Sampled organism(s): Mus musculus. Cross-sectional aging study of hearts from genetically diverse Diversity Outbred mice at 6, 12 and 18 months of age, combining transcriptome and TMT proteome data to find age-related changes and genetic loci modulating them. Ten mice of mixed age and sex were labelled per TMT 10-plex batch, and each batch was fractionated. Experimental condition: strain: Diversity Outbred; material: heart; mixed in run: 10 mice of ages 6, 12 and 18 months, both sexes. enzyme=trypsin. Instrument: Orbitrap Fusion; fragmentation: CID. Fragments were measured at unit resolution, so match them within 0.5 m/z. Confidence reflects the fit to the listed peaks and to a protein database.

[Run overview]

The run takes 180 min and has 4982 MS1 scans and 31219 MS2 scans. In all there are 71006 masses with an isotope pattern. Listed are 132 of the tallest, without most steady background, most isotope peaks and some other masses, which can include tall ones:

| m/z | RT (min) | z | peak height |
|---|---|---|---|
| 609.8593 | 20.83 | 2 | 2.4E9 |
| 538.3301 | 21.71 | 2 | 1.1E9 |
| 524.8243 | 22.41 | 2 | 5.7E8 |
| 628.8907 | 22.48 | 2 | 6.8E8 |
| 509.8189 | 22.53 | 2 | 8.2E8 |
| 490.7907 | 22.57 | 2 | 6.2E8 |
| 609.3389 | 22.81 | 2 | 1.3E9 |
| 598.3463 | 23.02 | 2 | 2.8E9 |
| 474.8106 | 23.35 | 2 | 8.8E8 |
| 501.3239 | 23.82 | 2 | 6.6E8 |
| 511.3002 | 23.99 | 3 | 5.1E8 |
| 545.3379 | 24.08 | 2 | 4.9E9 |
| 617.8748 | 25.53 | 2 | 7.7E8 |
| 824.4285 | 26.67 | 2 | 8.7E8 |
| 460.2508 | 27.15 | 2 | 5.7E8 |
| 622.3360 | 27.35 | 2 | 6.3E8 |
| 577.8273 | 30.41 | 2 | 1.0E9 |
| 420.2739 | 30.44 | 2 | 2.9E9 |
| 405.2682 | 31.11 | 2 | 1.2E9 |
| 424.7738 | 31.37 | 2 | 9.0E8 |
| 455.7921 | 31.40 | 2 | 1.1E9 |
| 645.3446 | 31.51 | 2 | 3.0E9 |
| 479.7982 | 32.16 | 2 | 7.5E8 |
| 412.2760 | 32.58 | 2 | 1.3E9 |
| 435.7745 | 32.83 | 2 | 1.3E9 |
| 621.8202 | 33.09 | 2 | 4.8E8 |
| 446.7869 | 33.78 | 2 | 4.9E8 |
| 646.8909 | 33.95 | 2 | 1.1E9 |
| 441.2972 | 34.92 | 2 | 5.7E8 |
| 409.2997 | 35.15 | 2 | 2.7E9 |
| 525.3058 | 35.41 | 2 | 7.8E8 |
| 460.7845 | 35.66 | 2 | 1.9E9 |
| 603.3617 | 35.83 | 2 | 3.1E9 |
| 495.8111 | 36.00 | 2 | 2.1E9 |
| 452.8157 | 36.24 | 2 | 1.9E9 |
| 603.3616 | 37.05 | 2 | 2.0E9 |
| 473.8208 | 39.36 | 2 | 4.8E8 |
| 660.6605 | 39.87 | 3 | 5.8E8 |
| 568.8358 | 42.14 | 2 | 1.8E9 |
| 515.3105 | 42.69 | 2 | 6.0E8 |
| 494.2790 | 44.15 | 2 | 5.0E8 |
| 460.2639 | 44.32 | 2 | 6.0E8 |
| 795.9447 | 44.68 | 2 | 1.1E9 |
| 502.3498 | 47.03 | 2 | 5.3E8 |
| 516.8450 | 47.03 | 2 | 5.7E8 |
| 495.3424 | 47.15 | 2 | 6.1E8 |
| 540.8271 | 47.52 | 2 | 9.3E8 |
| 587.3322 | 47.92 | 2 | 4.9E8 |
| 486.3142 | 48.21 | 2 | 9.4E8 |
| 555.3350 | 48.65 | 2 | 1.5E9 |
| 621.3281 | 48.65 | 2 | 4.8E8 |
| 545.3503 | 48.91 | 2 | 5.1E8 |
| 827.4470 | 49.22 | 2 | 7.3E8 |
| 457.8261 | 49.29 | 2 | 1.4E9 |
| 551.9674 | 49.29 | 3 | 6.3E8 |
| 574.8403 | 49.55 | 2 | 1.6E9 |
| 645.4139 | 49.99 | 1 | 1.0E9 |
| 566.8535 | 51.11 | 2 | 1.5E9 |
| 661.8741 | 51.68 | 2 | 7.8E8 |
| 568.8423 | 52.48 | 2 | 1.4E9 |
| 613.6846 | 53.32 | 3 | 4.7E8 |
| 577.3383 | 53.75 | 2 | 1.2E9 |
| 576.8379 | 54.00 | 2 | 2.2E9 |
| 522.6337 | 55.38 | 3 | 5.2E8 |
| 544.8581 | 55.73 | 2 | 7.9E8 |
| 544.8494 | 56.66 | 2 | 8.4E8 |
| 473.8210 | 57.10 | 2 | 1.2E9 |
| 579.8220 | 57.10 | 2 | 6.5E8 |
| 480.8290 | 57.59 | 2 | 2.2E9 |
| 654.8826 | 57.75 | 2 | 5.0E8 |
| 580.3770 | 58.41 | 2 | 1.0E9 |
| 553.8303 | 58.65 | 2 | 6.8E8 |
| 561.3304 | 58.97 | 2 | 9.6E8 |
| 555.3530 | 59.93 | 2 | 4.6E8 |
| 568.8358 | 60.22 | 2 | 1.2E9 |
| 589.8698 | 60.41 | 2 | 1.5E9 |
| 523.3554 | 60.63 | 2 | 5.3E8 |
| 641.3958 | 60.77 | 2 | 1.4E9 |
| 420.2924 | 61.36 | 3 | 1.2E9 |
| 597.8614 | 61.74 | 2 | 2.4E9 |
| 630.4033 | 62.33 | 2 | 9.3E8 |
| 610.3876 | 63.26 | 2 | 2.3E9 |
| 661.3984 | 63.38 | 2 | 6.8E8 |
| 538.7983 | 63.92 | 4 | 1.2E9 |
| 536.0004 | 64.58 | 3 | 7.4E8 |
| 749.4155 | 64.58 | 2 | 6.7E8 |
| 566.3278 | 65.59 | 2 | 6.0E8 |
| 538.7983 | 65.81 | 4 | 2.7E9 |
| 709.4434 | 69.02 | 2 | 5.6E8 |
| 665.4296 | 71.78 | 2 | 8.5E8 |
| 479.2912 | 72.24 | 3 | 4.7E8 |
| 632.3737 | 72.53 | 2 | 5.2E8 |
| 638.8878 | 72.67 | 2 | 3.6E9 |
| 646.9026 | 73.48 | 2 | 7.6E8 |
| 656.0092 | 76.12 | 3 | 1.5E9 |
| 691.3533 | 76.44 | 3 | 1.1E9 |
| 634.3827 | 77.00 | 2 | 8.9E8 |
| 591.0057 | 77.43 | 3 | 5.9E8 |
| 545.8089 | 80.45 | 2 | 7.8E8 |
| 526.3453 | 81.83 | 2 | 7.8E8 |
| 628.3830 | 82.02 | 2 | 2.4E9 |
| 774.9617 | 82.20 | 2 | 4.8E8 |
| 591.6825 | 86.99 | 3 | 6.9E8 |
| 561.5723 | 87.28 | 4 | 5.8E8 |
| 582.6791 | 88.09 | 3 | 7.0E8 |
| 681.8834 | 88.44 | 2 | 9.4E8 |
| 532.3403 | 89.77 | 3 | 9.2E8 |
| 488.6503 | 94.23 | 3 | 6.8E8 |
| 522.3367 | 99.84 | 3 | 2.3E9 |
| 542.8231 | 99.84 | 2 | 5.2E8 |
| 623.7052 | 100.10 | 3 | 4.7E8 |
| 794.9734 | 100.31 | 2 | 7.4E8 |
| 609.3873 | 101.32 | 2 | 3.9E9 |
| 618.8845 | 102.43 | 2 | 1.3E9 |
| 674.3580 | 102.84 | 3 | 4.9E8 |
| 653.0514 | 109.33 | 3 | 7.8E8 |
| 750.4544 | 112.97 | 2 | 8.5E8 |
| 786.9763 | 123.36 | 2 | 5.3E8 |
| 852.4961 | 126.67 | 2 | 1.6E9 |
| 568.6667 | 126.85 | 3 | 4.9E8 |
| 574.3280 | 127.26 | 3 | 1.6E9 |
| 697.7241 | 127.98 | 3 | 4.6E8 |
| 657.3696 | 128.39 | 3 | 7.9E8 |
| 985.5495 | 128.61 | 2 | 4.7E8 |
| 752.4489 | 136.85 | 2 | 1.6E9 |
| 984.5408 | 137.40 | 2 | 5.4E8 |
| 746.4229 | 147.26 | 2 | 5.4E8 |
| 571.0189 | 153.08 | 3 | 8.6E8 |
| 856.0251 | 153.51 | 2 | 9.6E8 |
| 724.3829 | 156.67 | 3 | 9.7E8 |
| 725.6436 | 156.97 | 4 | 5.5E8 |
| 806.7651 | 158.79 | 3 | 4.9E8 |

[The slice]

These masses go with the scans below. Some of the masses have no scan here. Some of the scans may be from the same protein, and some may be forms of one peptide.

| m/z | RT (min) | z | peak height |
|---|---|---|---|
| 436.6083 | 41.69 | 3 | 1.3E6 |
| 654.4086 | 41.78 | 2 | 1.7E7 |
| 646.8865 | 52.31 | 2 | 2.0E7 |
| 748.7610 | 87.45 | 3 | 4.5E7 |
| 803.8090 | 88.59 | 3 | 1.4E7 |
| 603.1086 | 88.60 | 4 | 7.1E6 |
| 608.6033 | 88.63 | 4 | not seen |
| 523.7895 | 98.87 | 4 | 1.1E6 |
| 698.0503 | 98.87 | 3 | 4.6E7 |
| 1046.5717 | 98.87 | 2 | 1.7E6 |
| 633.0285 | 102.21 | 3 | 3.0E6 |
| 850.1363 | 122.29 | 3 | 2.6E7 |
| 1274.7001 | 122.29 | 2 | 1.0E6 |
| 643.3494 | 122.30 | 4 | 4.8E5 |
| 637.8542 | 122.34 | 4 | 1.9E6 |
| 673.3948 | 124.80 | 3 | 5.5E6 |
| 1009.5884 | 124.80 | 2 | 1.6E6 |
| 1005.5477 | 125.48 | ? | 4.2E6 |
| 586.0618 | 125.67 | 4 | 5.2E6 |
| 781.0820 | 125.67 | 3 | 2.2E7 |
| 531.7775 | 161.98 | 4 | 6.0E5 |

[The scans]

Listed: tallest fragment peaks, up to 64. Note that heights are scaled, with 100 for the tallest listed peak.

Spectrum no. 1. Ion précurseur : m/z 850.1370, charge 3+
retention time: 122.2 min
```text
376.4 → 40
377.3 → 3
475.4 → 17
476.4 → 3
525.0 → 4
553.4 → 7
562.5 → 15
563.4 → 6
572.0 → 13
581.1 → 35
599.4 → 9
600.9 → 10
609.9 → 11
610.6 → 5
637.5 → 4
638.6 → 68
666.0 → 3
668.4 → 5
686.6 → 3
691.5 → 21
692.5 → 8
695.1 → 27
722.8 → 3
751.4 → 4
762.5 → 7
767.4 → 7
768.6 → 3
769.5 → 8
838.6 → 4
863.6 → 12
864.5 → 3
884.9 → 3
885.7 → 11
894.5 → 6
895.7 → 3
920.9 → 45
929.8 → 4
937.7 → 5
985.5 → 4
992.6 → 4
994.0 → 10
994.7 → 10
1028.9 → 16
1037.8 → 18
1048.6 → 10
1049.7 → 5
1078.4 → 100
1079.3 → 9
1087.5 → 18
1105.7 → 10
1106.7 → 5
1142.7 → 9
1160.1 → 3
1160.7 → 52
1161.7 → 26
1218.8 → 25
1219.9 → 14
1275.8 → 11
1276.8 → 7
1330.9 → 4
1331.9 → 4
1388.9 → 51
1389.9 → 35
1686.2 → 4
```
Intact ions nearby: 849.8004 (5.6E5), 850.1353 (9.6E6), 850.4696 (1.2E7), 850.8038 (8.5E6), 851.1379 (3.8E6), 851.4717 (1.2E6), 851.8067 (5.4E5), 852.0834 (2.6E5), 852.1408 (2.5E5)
Proposed sequence: (tmt)-VLAENEYGIGLPAETAESVK(tmt)
Certainty: 99%
Fragment annotation:
1078.4	b19-H2O 2+
638.6	b10 2+
1160.7	y9
1388.9	b11
920.9	b16-H2O 2+
376.4	y1
1389.9	b11 iso1
581.1	y9 2+
695.1	b11 2+
1161.7	y9 iso1
1218.8	b9
691.5	y4
1087.5	b19 2+ or b8-H2O
1037.8	b18 2+
475.4	y2
1028.9	b18-H2O 2+
562.5	y3
1219.9	b9 iso1
863.6	y6
609.9	b9 2+
1275.8	b10
1048.6	b7
1105.7	b8
994.0	b17 2+
1142.7	y9-H2O
692.5	y4 iso1
762.5	y5
1276.8	b10 iso1
563.4	y3 iso1
1049.7	b7 iso1
1106.7	b8 iso1
992.6	y7
929.8	b16 2+
637.5	y10 2+
1330.9	y11
666.0	y11 2+
377.3	y1 iso1
864.5	y6 iso1
722.8	y12 2+
476.4	y2 iso1

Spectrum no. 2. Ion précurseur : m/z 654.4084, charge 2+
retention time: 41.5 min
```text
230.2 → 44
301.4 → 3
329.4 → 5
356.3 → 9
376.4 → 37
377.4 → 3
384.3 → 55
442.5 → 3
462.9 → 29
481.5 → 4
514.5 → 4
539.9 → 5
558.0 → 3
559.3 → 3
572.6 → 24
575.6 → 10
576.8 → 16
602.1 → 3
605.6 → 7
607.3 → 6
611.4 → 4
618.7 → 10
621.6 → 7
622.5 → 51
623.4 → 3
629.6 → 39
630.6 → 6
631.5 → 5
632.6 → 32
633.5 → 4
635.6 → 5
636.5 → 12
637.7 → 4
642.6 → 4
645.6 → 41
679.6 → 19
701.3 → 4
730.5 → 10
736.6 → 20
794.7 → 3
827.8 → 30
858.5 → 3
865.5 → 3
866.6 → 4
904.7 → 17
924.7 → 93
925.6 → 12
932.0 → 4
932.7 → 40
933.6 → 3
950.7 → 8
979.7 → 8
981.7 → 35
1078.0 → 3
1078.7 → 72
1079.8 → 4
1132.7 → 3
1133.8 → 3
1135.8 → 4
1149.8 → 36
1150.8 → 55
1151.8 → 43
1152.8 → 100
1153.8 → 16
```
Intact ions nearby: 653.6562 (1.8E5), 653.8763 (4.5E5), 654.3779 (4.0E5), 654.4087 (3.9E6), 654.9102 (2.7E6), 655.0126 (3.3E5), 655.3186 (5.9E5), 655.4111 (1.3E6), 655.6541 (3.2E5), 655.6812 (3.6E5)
Proposed sequence: (tmt)-PGPPTGPVK(tmt)
Certainty: 99%
Fragment annotation:
924.7	y7
384.3	b2
645.6	precursor-H2O 2+
932.7	b8
629.6	y4
376.4	y1
981.7	y8
827.8	y6
462.9	y7 2+
572.6	y3
736.6	b6
679.6	b5
904.7	a8
925.6	y7 iso1
730.5	y5
356.3	a2
630.6	y4 iso1
481.5	b3
377.4	y1 iso1
933.6	b8 iso1

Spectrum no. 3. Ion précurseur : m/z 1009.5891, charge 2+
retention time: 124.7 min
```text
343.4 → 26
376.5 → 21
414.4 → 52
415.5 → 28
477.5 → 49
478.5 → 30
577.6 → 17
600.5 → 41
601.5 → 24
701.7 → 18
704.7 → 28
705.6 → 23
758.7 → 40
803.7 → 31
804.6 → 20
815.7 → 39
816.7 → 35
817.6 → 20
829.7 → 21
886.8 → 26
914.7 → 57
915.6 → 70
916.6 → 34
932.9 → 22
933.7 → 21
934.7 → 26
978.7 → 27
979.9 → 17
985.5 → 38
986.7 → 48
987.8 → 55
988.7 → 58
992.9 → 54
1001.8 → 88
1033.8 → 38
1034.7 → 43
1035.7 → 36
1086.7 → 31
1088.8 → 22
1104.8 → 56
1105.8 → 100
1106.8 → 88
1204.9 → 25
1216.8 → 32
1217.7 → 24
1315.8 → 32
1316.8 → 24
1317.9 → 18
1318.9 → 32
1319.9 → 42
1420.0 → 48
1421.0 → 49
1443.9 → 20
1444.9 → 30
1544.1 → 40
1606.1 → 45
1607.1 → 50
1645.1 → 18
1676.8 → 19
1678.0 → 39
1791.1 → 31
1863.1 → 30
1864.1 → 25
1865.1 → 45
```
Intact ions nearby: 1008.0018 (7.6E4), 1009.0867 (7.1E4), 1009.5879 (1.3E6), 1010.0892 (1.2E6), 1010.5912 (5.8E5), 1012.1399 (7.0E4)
Proposed sequence: (tmt)-LAWTNVATEVQVTK(tmt)
Certainty: 99%
Fragment annotation:
914.7	b6
1104.8	y8
414.4	b2
477.5	y2
600.5	b3
815.7	b5
1033.8	y7
1086.7	b8
803.7	y5
704.7	y4
343.4	b1
886.8	a6
932.9	y6
829.7	y13-H2O 2+
376.5	y1
804.6	y5 iso1
1317.9	y10
701.7	b4

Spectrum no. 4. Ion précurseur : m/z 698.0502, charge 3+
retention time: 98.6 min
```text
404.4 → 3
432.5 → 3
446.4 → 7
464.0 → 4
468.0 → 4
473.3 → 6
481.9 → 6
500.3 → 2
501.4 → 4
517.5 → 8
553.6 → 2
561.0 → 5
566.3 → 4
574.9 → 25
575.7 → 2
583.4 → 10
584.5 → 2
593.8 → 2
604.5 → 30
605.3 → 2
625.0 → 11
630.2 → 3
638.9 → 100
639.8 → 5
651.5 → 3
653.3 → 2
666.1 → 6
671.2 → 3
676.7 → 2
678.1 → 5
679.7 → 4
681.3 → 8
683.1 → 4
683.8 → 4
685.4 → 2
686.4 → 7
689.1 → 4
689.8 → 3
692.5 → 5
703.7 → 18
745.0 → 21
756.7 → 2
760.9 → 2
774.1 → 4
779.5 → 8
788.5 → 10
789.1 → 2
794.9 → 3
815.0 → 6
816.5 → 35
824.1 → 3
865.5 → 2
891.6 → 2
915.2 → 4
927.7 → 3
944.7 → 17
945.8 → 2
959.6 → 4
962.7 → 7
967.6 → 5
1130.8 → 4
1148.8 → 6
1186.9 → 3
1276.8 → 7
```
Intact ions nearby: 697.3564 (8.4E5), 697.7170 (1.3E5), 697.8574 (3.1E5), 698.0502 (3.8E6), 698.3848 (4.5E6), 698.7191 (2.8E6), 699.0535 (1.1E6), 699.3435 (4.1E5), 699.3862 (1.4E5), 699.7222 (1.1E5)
Proposed sequence: (tmt)-RDTSTTAWQIVSATVAR
Certainty: 99%
Fragment annotation:
638.9	b9 2+
816.5	y8
604.5	y6
574.9	b8 2+
745.0	b11 2+
703.7	y7
944.7	y9
788.5	b12 2+
779.5	b12-H2O 2+
517.5	y5
962.7	b7
1276.8	b9
446.4	y4
481.9	b7 2+
1148.8	b8
1130.8	y10
501.4	b2
824.1	b13 2+
927.7	y9-NH3
945.8	y9 iso1
891.6	b6
605.3	y6 iso1

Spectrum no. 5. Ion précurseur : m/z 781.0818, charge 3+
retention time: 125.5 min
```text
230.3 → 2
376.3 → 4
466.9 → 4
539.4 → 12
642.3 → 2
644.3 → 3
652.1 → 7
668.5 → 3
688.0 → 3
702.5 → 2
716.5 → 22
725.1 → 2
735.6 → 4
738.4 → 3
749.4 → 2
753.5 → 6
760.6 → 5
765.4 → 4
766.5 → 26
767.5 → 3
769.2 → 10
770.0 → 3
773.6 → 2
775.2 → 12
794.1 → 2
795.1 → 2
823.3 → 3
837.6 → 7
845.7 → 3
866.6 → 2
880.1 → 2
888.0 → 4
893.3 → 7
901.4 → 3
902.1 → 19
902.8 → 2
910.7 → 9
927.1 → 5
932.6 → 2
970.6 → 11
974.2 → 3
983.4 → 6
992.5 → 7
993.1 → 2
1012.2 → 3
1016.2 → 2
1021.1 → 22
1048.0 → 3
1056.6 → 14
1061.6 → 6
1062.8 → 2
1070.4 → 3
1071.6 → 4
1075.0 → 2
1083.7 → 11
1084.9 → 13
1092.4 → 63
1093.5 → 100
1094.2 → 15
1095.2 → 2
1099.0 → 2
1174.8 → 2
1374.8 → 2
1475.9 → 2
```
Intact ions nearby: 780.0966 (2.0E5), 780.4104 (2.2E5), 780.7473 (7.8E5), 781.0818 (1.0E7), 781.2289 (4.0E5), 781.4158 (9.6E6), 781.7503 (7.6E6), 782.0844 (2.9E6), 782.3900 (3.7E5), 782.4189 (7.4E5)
Proposed sequence: (tmt)-ATSYTITSLIENQEYK(tmt) + a sodium ion in place of a proton (+21.982 Da) (site open)
Certainty: 90%
Fragment annotation:
716.5	b11 2+
1021.1	y15 2+
902.1	b14 2+
539.4	y2
775.2	precursor-H2O 3+
970.6	y14 2+
910.7	y5
837.6	b13 2+
753.5	b5
1061.6	y6
927.1	y13 2+
376.3	y1
668.5	y3
738.4	y10 2+
1012.2	y15-H2O 2+
845.7	y12 2+
688.0	y9 2+
1374.8	y9
1475.9	y10
1062.8	y6 iso1
1174.8	y7
773.6	b12 2+
795.1	y11 2+
866.6	b6

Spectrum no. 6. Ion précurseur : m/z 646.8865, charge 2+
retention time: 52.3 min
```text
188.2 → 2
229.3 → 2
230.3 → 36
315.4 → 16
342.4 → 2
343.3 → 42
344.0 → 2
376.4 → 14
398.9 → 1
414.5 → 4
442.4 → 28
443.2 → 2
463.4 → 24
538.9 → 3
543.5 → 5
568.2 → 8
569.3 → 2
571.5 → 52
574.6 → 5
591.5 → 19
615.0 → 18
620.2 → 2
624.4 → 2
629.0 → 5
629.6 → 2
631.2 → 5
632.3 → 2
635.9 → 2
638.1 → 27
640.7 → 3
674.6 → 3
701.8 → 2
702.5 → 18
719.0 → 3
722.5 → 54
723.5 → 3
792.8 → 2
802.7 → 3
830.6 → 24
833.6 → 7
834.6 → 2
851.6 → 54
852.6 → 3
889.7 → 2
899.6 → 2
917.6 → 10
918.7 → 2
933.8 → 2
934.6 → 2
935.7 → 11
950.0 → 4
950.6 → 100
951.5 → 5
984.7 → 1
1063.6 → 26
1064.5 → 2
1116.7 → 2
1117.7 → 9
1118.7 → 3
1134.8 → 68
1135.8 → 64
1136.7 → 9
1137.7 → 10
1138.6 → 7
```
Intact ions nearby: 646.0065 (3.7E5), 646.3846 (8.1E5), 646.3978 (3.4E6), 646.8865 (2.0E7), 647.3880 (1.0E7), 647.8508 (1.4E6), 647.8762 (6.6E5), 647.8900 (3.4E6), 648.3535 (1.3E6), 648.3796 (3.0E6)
Proposed sequence: (tmt)-IVEMQSK(tmt)
Certainty: 99%
Fragment annotation:
950.6	y6
851.6	y5
722.5	y4
571.5	b3
343.3	b1
442.4	b2
638.1	precursor-H2O 2+
830.6	b5
463.4	y2
591.5	y3
702.5	b4
315.4	a1
376.4	y1
917.6	b6
833.6	y5-H2O
543.5	a3
951.5	y6 iso1
574.6	y3-NH3
414.5	a2
852.6	y5 iso1
723.5	y4 iso1
802.7	a5
918.7	b6 iso1
899.6	b6-H2O
443.2	b2 iso1

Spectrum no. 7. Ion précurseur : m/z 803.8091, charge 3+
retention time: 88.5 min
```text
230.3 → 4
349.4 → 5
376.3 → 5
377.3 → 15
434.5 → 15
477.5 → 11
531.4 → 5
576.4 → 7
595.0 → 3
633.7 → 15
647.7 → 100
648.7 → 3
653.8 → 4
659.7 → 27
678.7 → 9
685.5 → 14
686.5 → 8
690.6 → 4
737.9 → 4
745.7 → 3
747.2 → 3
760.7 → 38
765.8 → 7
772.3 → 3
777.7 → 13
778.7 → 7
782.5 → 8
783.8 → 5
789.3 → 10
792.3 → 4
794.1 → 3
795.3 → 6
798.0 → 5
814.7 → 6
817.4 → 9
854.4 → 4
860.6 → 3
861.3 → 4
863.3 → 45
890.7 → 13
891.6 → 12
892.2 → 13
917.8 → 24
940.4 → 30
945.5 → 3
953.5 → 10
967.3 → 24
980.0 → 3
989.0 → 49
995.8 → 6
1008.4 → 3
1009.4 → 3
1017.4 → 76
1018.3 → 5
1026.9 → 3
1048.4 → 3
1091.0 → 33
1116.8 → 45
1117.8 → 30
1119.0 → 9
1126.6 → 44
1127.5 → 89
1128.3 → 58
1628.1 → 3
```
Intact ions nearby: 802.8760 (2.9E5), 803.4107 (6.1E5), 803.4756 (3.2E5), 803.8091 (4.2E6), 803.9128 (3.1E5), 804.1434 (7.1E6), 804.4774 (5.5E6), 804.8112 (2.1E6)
Proposed sequence: (tmt)-FGPPGPPGK(tmt)PEISNVTK(tmt)
Certainty: 99%
Fragment annotation:
647.7	b9 2+
1017.4	y16 2+
989.0	y15 2+
863.3	y12 2+
1116.8	y8
760.7	b11 2+
940.4	y14 2+
1117.8	y8 iso1
659.7	y15 3+
967.3	b15 2+
917.8	b14 2+
434.5	b2
377.3	b1
685.5	b5
777.7	y5
890.7	y6
477.5	y2
678.7	y16 3+
817.4	b12 2+
782.5	b6
686.5	b5 iso1
778.7	y5 iso1
814.7	y11 2+
376.3	y1
531.4	b3
349.4	a1
798.0	precursor-H2O 3+
690.6	y4
1628.1	y11
860.6	b13 2+

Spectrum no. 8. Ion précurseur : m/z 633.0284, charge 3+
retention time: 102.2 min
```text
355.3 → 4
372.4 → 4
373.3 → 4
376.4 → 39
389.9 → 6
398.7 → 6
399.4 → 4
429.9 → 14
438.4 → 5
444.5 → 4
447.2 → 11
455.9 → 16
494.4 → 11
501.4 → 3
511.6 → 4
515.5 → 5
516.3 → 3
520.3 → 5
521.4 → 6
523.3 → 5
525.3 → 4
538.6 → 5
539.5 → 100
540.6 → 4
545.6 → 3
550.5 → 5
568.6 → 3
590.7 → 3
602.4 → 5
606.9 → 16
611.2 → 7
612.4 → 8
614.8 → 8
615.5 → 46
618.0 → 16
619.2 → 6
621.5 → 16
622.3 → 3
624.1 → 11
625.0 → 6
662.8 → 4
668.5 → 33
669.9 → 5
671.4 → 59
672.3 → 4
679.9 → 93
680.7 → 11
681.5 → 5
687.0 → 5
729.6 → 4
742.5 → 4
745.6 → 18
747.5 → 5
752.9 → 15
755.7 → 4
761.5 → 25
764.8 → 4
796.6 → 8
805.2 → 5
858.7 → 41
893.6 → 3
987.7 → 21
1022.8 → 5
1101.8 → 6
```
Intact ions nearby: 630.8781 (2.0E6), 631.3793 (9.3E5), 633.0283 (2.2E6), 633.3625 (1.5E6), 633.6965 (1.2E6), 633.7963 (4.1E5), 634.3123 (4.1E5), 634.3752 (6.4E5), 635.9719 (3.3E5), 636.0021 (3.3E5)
Against scan 5, the neutral mass is about 444.16 Da lighter. The peaks in common include that scan's y1, y2 and y3. Moved by the same mass, divided by the ion's charge: scan 5's b11 2+ to 494.4 (b7 2+ here), b13 2+ to 615.5 (b9 2+ here), b14 2+ to 679.9 (b10 2+ here).
Proposed sequence: (tmt)-TITSLIENQEYK(tmt)
Certainty: 99%
Fragment annotation:
539.5	y2
679.9	b10 2+
615.5	b9 2+
858.7	b6
376.4	y1
668.5	y3
761.5	b11 2+
987.7	b7
745.6	b5
455.9	y5 2+
429.9	b6 2+
494.4	b7 2+
796.6	y4
1101.8	b8
521.4	y2-H2O
444.5	b2
540.6	y2 iso1
545.6	b3
893.6	y5-NH3

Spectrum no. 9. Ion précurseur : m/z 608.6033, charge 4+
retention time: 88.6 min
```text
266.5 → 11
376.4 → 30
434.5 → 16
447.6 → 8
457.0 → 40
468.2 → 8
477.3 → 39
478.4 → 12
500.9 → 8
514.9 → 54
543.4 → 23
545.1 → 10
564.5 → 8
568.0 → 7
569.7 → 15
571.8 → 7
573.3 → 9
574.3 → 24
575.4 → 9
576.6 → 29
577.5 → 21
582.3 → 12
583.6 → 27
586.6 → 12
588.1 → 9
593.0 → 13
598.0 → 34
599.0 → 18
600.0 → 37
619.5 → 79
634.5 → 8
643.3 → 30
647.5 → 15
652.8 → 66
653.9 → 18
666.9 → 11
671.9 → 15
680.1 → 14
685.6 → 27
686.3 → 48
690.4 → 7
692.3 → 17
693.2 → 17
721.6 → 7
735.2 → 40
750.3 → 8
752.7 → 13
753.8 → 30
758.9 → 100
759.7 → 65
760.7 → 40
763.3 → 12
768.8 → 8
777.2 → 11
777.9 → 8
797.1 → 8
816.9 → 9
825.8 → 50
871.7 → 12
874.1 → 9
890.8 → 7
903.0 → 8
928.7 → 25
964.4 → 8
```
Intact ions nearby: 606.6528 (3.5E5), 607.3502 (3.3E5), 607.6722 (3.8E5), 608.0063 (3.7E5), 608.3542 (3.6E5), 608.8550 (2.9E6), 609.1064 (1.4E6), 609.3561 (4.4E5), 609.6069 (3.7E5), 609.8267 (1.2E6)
Relative to scan 7, the neutral mass is about 21.98 Da heavier. The peaks in common include that scan's b2, b5, b9 2+, y1, y2, y4 and y6. Shifted by that mass, divided by the ion's charge: that scan's b13 2+ to 871.7, b14 2+ to 928.7, y11 2+ to 825.8, y12 2+ to 874.1.
Proposed sequence: (tmt)-FGPPGPPGK(tmt)PEISNVTK(tmt) plus a sodium ion in place of a proton (+21.982 Da), site not determined
Certainty: 90%
Fragment annotation:
825.8	y11 2+
477.3	y2
376.4	y1
576.6	y3
685.6	b5
928.7	b14 2+
434.5	b2
647.5	b9 2+
871.7	b13 2+
478.4	y2 iso1
777.2	y10 2+
874.1	y12 2+
634.5	y14 3+
690.4	y4
890.8	y6

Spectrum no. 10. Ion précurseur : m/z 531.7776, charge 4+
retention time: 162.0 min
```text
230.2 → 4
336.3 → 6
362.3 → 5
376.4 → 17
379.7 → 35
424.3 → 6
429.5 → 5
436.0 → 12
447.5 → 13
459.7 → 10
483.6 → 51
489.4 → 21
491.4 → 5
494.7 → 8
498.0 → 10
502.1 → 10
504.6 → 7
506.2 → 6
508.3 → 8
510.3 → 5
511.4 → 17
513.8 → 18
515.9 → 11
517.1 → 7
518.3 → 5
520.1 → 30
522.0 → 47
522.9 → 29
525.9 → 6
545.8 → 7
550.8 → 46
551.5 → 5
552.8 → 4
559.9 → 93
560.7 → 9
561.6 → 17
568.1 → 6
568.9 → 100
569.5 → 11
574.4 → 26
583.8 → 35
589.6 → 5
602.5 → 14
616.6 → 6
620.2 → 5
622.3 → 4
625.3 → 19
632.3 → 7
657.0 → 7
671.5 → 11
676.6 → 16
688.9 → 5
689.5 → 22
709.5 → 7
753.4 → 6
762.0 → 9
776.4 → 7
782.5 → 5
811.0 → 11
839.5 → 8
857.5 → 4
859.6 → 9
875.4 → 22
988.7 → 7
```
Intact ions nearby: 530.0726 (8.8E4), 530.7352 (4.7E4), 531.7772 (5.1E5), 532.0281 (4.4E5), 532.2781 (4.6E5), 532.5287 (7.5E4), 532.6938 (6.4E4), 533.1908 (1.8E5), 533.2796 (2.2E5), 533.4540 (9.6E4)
Proposed sequence: (tmt)-C(cam)VLSWLPPLDDGGAK(tmt) and a calcium ion in place of two protons (+37.947 Da), position not fixed by the fragments
Certainty: 90%
Fragment annotation:
568.9	y9 2+
559.9	y9-H2O 2+
520.1	y8 2+
689.5	b4
489.4	b2
625.3	y10 2+
376.4	y1
511.4	y8-H2O 2+
561.6	y4
676.6	y5
602.5	b3
447.5	y2
671.5	b4-H2O
811.0	b12 2+
762.0	y12 2+
839.5	b13 2+
988.7	b6
504.6	y3
362.3	a1
782.5	b11 2+
429.5	y2-H2O
857.5	b5-H2O

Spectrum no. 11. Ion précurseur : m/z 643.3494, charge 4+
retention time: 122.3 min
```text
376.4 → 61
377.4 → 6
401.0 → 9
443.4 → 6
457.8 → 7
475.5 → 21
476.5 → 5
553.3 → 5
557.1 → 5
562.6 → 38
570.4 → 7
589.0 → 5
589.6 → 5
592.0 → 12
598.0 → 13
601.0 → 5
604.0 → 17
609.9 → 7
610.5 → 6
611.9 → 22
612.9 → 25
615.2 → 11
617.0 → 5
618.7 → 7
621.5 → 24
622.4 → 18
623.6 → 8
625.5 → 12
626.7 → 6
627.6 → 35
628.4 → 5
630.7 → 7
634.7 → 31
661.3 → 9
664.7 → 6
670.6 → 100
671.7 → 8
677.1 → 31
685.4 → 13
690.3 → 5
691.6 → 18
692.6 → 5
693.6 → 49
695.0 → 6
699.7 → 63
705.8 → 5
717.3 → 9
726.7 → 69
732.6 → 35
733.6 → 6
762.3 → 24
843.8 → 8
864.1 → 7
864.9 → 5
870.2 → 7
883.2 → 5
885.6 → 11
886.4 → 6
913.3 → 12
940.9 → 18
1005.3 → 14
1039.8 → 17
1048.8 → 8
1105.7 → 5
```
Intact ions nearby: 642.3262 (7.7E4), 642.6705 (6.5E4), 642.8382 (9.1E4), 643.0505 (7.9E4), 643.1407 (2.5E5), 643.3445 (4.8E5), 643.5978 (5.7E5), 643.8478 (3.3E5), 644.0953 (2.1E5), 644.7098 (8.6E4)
Proposed sequence: (tmt)-VLAENEYGIGLPAETAESVK(tmt) plus a sodium ion in place of a proton (+21.982 Da), site not determined
Certainty: 40%
Fragment annotation:
376.4	y1
562.6	y3
677.1	y11 2+
762.3	y13 2+
475.5	y2
1039.8	b18-H2O 2+
1005.3	b17 2+
592.0	y9 2+
885.6	y6 or b6
843.8	y14 2+ or b14 2+
695.0	b11 2+
377.4	y1 iso1
1105.7	b8
476.5	y2 iso1

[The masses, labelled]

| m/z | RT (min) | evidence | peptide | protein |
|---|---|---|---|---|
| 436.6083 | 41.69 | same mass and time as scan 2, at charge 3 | (tmt)-PGPPTGPVK(tmt) | Ttn |
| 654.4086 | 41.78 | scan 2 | (tmt)-PGPPTGPVK(tmt) | Ttn |
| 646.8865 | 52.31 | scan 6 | (tmt)-IVEMQSK(tmt) | Ttn |
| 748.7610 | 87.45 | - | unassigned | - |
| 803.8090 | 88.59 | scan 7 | (tmt)-FGPPGPPGK(tmt)PEISNVTK(tmt) | Ttn |
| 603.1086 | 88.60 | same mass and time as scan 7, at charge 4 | (tmt)-FGPPGPPGK(tmt)PEISNVTK(tmt) | Ttn |
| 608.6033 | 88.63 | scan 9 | (tmt)-FGPPGPPGK(tmt)PEISNVTK(tmt), carrying a sodium ion in place of a proton (+21.982 Da) at an undetermined site | Ttn |
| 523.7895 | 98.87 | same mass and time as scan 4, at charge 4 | (tmt)-RDTSTTAWQIVSATVAR | Ttn |
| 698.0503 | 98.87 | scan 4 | (tmt)-RDTSTTAWQIVSATVAR | Ttn |
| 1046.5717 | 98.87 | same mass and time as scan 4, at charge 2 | (tmt)-RDTSTTAWQIVSATVAR | Ttn |
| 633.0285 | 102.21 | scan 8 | (tmt)-TITSLIENQEYK(tmt) | Ttn |
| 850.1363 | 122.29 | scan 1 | (tmt)-VLAENEYGIGLPAETAESVK(tmt) | Ttn |
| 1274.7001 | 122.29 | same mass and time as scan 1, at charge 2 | (tmt)-VLAENEYGIGLPAETAESVK(tmt) | Ttn |
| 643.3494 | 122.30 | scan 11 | (tmt)-VLAENEYGIGLPAETAESVK(tmt) + a sodium ion in place of a proton (+21.982 Da) (site open) (only a guess) | Ttn, if the peptide is right |
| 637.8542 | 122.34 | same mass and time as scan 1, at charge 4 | (tmt)-VLAENEYGIGLPAETAESVK(tmt) | Ttn |
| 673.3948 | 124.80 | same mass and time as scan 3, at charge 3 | (tmt)-LAWTNVATEVQVTK(tmt) | Ttn |
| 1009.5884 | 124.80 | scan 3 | (tmt)-LAWTNVATEVQVTK(tmt) | Ttn |
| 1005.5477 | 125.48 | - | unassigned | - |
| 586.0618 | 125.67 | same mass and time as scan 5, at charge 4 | (tmt)-ATSYTITSLIENQEYK(tmt) + a sodium ion in place of a proton (+21.982 Da) (site open) | Ttn |
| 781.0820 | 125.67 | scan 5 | (tmt)-ATSYTITSLIENQEYK(tmt) and a sodium ion in place of a proton (+21.982 Da), position not fixed by the fragments | Ttn |
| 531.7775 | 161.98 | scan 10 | (tmt)-C(cam)VLSWLPPLDDGGAK(tmt) plus a calcium ion in place of two protons (+37.947 Da), site not determined | Ttn |

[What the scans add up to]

- Scans 1, 2, 3, 4, 5, 6, 7, 8, 9 and 10: 9 peptides of Titin (Ttn, A2ASS6). These scans cover residues 22358-22374, 23361-23375, 23389-23402, 23602-23617, 23814-23833, 23873-23879, 24030-24038 and 24070-24086 of its 35213 residues. Scan 11 may belong here too.